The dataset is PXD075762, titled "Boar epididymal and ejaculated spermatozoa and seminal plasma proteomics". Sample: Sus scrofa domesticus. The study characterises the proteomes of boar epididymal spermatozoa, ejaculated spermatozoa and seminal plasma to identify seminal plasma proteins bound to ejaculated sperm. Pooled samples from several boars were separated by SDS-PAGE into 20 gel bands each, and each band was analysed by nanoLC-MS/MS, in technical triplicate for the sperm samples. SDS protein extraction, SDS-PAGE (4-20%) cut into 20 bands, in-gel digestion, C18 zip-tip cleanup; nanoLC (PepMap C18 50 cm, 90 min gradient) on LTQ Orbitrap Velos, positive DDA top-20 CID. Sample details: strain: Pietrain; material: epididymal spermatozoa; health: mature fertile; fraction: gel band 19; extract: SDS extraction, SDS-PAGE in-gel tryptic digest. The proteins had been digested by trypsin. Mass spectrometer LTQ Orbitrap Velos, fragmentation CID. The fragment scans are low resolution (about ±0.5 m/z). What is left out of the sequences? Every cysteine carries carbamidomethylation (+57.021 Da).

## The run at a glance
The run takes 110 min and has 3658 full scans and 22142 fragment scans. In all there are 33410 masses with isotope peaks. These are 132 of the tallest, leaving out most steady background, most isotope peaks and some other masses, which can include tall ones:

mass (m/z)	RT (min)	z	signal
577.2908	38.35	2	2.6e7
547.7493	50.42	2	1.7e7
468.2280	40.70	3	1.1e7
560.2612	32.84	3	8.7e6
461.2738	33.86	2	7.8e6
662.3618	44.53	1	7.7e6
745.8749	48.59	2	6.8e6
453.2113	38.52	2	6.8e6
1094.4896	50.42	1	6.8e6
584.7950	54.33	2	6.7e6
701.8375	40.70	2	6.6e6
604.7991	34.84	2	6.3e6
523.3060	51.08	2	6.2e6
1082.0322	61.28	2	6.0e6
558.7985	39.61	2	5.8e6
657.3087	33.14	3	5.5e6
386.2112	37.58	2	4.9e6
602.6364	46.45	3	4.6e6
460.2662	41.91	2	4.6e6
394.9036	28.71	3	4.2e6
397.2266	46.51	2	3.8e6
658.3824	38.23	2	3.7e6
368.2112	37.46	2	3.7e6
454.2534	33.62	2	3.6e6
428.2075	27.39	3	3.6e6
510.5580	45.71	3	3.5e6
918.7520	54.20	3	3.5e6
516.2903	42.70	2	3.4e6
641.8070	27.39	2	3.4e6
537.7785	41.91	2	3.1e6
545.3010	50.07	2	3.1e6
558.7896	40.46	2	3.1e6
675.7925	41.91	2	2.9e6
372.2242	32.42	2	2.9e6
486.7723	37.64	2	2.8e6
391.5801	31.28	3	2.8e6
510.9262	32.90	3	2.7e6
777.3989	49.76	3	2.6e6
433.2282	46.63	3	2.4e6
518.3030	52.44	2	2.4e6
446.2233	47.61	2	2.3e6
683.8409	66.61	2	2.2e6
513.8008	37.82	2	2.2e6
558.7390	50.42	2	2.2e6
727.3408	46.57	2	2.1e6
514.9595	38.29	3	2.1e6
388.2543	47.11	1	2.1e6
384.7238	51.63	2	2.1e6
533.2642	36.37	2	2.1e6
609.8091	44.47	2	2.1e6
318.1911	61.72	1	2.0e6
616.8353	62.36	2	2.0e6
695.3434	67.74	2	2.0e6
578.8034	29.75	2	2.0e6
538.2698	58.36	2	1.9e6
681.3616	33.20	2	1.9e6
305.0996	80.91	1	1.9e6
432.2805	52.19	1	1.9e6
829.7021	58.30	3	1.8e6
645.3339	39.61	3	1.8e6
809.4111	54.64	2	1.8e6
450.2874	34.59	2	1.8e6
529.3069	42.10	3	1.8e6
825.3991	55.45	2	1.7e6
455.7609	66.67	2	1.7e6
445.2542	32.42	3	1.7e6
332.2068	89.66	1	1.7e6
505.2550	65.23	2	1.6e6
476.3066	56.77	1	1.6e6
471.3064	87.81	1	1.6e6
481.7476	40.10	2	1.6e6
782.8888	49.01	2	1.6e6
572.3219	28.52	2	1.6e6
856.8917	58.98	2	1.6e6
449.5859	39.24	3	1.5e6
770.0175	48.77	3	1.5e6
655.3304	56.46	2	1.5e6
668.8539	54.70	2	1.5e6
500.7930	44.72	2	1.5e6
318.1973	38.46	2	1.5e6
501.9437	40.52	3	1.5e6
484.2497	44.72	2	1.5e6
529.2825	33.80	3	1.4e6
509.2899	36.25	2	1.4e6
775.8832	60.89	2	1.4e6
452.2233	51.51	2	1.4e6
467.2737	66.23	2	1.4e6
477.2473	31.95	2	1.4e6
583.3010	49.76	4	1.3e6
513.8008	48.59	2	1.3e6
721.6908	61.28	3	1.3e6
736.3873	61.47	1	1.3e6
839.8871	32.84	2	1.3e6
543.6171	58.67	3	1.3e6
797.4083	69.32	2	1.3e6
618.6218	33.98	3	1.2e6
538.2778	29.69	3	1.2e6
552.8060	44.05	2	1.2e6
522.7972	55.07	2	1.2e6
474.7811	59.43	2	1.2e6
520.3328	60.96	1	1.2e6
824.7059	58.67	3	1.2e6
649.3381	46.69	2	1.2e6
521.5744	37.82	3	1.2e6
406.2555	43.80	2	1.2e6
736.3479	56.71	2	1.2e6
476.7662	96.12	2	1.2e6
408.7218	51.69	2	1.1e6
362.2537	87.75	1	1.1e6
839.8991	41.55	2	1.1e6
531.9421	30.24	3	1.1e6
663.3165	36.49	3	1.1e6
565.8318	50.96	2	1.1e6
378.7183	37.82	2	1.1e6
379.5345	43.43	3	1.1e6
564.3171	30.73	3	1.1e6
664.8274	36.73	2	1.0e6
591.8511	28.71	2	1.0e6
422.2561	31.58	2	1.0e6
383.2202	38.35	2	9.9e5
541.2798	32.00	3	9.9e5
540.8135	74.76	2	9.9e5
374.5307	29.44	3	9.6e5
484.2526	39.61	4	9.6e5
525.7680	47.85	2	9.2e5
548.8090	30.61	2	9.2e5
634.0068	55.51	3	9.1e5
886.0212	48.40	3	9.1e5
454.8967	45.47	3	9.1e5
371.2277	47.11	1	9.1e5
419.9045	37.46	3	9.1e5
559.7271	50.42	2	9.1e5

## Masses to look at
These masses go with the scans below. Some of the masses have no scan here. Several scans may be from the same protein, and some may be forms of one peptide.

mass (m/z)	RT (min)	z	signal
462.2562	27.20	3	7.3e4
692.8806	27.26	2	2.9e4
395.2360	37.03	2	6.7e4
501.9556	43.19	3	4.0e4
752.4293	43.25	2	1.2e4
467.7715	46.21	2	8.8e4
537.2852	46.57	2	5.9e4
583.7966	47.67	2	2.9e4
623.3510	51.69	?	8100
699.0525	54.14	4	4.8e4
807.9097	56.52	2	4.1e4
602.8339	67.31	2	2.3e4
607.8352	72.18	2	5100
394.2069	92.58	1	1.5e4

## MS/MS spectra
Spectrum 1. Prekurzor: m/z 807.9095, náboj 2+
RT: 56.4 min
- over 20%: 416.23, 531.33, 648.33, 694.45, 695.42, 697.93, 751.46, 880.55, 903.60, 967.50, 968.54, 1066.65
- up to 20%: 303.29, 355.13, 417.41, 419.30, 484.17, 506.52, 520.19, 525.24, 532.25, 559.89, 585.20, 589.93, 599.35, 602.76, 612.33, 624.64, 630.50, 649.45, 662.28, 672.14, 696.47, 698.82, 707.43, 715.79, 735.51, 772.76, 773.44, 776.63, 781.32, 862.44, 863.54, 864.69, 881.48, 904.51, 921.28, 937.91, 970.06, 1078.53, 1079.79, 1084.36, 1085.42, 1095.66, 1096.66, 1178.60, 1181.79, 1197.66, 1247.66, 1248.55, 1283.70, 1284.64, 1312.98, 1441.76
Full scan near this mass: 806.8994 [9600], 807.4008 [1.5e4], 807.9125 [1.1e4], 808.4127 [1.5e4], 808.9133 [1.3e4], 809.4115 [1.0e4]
Match: ALFSTQSSVYDIQR (near certain)
Source protein: Maestro heat like repeat family member 1 (A0A4X1UPW3)
Fragment assignments:
303.29: y2
416.23: y3
417.41: y3 isotope
419.30: b4
520.19: b5
531.33: y4
532.25: y4 isotope
630.50: b6-H2O
648.33: b6
649.45: b6 isotope
694.45: y5
695.42: y5 isotope
715.79: y12++
735.51: b7
772.76: y13++
862.44: y7-H2O
863.54: y7-NH3
880.55: y7
881.48: y7 isotope
903.60: b9-H2O
967.50: y8
968.54: y8 isotope
1066.65: b10-H2O
1078.53: y9-NH3
1095.66: y9
1178.60: y10-H2O
1181.79: b11-H2O
1283.70: y11

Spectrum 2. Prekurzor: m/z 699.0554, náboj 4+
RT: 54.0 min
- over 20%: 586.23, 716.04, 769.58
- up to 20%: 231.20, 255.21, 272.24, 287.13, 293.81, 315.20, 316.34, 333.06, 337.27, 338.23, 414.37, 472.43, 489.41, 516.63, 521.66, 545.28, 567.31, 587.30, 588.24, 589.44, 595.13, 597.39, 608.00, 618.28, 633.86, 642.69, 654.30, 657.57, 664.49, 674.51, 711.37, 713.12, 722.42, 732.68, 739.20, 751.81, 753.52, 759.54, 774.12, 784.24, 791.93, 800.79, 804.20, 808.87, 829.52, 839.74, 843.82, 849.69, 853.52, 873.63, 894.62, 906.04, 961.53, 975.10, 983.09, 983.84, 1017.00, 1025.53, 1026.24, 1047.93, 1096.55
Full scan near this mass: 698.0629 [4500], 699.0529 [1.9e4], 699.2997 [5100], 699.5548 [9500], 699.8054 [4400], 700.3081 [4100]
Match: none found

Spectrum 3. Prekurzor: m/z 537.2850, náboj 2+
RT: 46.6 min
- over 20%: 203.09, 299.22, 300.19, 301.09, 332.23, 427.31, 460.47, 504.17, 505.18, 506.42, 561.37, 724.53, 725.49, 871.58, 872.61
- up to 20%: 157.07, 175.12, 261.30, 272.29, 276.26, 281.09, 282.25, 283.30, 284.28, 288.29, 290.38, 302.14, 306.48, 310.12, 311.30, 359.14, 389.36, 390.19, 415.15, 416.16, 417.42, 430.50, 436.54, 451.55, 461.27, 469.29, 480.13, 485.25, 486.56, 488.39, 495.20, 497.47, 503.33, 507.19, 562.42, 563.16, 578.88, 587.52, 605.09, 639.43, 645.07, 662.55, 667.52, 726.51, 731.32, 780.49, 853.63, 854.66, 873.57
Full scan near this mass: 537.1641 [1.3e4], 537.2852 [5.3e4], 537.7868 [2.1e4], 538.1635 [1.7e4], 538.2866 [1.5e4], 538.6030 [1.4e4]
Match: TTFYTALTR (near certain)
Source protein: RAN binding protein 17 (RANBP17, A0A4X1U598)
Fragment assignments:
157.07: y1-H2O
175.12: y1 or a2
203.09: b2
276.26: y2
332.23: b3-H2O
389.36: y3
390.19: y3 isotope
436.54: y7++
460.47: y4
461.27: y4 isotope
495.20: b4-H2O
561.37: y5
562.42: y5 isotope
667.52: b6-H2O
724.53: y6
725.49: y6 isotope
780.49: b7-H2O
853.63: y7-H2O
871.58: y7
872.61: y7 isotope

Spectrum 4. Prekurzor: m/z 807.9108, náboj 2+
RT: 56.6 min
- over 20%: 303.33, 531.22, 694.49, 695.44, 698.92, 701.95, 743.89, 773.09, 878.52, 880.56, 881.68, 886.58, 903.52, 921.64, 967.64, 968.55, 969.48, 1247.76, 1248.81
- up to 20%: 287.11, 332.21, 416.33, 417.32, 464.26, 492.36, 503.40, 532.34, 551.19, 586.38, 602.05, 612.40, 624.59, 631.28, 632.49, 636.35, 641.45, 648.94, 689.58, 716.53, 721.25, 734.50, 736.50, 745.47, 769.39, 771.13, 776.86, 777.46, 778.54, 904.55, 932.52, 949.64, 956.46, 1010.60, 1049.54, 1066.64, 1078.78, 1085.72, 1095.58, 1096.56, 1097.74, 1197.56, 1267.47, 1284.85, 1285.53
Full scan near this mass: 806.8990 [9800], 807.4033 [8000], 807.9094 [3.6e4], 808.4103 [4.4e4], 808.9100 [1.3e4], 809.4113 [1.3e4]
The same precursor as scan 1 and at about the same time. Shared peaks include scan 1's y2, y3, y4, y5, y7, y8 and y9.
Match: ALFSTQSSVYDIQR (near certain)
Source protein: Maestro heat like repeat family member 1 (A0A4X1UPW3)
Fragment assignments:
303.33: y2
332.21: b3
416.33: y3
492.36: a5
531.22: y4
532.34: y4 isotope
694.49: y5
880.56: y7
903.52: b9-H2O
921.64: b9
949.64: y8-H2O
967.64: y8
1066.64: b10-H2O
1095.58: y9

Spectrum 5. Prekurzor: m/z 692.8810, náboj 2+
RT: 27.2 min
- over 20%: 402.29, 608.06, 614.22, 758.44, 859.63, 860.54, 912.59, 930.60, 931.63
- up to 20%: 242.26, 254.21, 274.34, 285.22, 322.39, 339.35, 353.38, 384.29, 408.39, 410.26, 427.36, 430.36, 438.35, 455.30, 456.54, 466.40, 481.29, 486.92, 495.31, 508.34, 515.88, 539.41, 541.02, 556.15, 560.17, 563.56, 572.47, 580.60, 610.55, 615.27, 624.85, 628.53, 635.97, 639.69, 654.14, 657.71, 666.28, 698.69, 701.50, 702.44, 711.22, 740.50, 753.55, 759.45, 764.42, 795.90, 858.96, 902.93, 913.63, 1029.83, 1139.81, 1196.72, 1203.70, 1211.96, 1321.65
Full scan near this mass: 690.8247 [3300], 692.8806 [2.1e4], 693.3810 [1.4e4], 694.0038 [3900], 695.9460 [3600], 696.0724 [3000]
Match: GLANVATGSPDKVR (near certain)
Source protein: Maestro heat like repeat family member 1 (A0A4X1UPW3)
Fragment assignments:
242.26: b3
274.34: y2
339.35: b4-NH3
384.29: y3-H2O
402.29: y3
427.36: a5
430.36: y8++
438.35: b5-NH3
455.30: b5
508.34: b6-H2O
563.56: y11-H2O++
572.47: y11++
608.06: y12++
610.55: b7-NH3
614.22: y5
615.27: y5 isotope
701.50: y6
702.44: y6 isotope
740.50: y7-H2O
753.55: b9-H2O
758.44: y7
759.45: y7 isotope
859.63: y8
860.54: y8 isotope
912.59: y9-H2O
913.63: y9-H2O isotope
930.60: y9
931.63: y9 isotope
1029.83: y10
1196.72: y12-H2O

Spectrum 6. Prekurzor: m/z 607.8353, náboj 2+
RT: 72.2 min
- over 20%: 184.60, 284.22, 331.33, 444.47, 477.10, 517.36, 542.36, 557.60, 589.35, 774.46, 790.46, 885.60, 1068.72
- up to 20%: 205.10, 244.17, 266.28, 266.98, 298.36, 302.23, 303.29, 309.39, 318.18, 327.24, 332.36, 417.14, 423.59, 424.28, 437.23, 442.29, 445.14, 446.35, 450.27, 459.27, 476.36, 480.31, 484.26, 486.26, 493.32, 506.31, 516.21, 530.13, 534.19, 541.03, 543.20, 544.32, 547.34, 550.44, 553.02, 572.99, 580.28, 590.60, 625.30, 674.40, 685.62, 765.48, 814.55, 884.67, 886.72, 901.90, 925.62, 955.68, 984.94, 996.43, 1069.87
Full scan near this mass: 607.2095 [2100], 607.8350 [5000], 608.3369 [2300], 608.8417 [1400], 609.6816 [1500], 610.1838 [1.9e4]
Match: DDVAEQLLALK (near certain)
Source protein: Maestro heat like repeat family member 1 (A0A4X1UPW3)
Fragment assignments:
302.23: a3
331.33: y3
444.47: y4
550.44: y10++
557.60: y5
685.62: y6
814.55: y7
884.67: b8
885.60: y8
886.72: y8 isotope
955.68: b9
1068.72: b10
1069.87: b10 isotope

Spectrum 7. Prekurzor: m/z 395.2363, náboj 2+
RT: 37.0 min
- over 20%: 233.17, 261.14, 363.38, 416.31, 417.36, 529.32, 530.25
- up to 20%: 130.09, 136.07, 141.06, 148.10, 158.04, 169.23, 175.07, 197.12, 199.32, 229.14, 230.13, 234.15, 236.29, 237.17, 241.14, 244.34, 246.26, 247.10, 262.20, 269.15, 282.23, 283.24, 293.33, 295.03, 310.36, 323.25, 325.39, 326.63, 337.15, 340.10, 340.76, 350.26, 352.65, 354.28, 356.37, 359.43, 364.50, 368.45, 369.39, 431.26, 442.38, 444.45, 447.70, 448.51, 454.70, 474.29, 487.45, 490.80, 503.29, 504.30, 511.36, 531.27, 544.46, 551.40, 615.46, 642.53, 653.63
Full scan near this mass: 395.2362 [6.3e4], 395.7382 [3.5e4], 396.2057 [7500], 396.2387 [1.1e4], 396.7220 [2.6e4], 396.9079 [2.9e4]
Match: M[Oxidation]LIGLAR (near certain)
Source protein: RAN binding protein 17 (RANBP17, A0A4X1U598)
Fragment assignments:
175.07: y1
233.17: a2
246.26: y2
261.14: b2
359.43: y3
416.31: y4
417.36: y4 isotope
431.26: b4
529.32: y5
530.25: y5 isotope
544.46: b5
615.46: b6
642.53: y6

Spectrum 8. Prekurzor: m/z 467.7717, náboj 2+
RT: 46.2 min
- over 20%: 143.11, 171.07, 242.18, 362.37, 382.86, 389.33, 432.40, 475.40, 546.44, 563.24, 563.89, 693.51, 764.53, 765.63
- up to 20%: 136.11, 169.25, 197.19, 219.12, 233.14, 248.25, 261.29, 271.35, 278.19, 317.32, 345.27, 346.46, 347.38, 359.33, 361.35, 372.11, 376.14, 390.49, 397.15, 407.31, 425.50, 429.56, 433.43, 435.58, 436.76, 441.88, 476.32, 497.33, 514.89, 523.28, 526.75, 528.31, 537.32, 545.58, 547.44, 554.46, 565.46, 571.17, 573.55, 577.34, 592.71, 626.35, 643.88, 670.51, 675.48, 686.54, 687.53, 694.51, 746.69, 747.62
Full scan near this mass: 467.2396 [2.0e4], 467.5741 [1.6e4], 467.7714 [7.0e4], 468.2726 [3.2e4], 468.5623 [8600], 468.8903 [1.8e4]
Match: GIAFALNTK (near certain)
Source protein: RAN binding protein 17 (RANBP17, A0A4X1U598)
Fragment assignments:
143.11: a2
171.07: b2
242.18: b3
248.25: y2
345.27: y3-NH3
361.35: a4
362.37: y3
382.86: y7++
389.33: b4
390.49: b4 isotope
432.40: a5
475.40: y4
476.32: y4 isotope
546.44: y5
547.44: y5 isotope
573.55: b6
670.51: b7-NH3
675.48: y6-H2O
693.51: y6
694.51: y6 isotope
764.53: y7
765.63: y7 isotope

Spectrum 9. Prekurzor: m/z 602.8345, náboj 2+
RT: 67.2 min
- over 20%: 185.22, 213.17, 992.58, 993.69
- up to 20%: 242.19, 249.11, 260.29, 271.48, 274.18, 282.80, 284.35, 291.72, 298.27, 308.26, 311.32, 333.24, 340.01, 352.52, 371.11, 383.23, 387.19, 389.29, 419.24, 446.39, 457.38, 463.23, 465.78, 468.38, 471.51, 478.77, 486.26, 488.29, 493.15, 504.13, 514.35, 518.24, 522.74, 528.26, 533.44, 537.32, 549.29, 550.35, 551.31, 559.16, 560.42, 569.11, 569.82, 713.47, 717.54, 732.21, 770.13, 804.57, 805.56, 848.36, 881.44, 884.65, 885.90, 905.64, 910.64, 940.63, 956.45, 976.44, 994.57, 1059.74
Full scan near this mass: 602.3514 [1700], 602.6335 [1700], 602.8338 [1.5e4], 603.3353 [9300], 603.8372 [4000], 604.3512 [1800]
Match: LVSTSLFYFK (near certain)
Source protein: Maestro heat like repeat family member 1 (A0A4X1UPW3)
Fragment assignments:
185.22: a2
213.17: b2
383.23: b4-H2O
457.38: y3
717.54: y5
804.57: y6
805.56: y6 isotope
905.64: y7
992.58: y8
993.69: y8 isotope

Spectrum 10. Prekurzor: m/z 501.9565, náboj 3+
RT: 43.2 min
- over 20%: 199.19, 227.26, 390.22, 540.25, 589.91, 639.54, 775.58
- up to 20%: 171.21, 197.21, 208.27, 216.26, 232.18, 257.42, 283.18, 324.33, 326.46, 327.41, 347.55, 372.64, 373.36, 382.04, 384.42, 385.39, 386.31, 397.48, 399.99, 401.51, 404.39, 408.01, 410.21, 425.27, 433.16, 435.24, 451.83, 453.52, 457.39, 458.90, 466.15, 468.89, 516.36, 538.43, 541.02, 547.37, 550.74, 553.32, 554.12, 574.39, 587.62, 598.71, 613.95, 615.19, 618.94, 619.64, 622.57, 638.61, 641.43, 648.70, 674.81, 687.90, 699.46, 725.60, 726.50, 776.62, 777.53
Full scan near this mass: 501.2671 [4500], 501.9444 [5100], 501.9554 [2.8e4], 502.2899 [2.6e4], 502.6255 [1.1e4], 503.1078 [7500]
Match: LLVVSSKPYLGDGR (near certain)
Source protein: Maestro heat like repeat family member 1 (A0A4X1UPW3)
Fragment assignments:
199.19: a2
227.26: b2
232.18: y2
326.46: b3
404.39: y4
425.27: b4
540.25: y10++
589.91: y11++
639.54: y12++

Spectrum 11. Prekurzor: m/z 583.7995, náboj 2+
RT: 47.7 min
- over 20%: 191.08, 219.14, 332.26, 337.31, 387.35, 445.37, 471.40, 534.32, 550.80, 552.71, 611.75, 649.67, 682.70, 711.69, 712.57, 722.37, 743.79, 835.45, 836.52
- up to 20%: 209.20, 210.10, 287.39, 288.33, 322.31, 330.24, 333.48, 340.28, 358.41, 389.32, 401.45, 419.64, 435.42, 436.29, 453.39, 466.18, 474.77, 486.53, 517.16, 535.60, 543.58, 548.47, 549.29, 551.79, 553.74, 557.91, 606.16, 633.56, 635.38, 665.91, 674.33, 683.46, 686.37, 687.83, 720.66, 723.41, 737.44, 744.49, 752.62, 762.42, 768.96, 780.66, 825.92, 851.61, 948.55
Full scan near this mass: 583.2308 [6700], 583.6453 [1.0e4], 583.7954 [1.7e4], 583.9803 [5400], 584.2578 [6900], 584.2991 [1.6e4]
Match: AFLLSTM[Oxidation]PDR (near certain)
Source protein: Maestro heat like repeat family member 1 (A0A4X1UPW3)
Fragment assignments:
191.08: a2
219.14: b2
332.26: b3
387.35: y3
445.37: b4
474.77: y8++
534.32: y4
548.47: y9++
633.56: b6
635.38: y5
722.37: y6
723.41: y6 isotope
762.42: b7-H2O
835.45: y7
836.52: y7 isotope
948.55: y8

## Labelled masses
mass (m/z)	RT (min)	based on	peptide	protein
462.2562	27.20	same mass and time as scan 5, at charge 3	GLANVATGSPDKVR	Maestro heat like repeat family member 1 (A0A4X1UPW3)
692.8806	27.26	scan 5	GLANVATGSPDKVR	Maestro heat like repeat family member 1 (A0A4X1UPW3)
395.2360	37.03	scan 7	M[Oxidation]LIGLAR	RANBP17
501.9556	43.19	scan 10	LLVVSSKPYLGDGR	Maestro heat like repeat family member 1 (A0A4X1UPW3)
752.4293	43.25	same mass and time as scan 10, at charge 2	LLVVSSKPYLGDGR	Maestro heat like repeat family member 1 (A0A4X1UPW3)
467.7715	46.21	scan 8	GIAFALNTK	RANBP17
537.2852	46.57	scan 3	TTFYTALTR	RANBP17
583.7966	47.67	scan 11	AFLLSTM[Oxidation]PDR	Maestro heat like repeat family member 1 (A0A4X1UPW3)
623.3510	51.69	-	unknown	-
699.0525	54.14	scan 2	unknown	-
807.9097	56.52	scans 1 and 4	ALFSTQSSVYDIQR	Maestro heat like repeat family member 1 (A0A4X1UPW3)
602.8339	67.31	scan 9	LVSTSLFYFK	Maestro heat like repeat family member 1 (A0A4X1UPW3)
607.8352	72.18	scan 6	DDVAEQLLALK	Maestro heat like repeat family member 1 (A0A4X1UPW3)
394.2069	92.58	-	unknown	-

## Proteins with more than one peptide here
- Scans 1, 4, 5, 6, 9, 10 and 11: 6 peptides of Maestro heat like repeat family member 1 (A0A4X1UPW3). These scans cover residues 727-740, 1193-1203, 1364-1373, 1509-1522, 1569-1582 and 1751-1760 of its 1824 residues.
- Scans 3, 7 and 8: 3 peptides of RAN binding protein 17 (RANBP17, A0A4X1U598). These scans cover residues 685-693, 736-742 and 746-754 of its 1108 residues.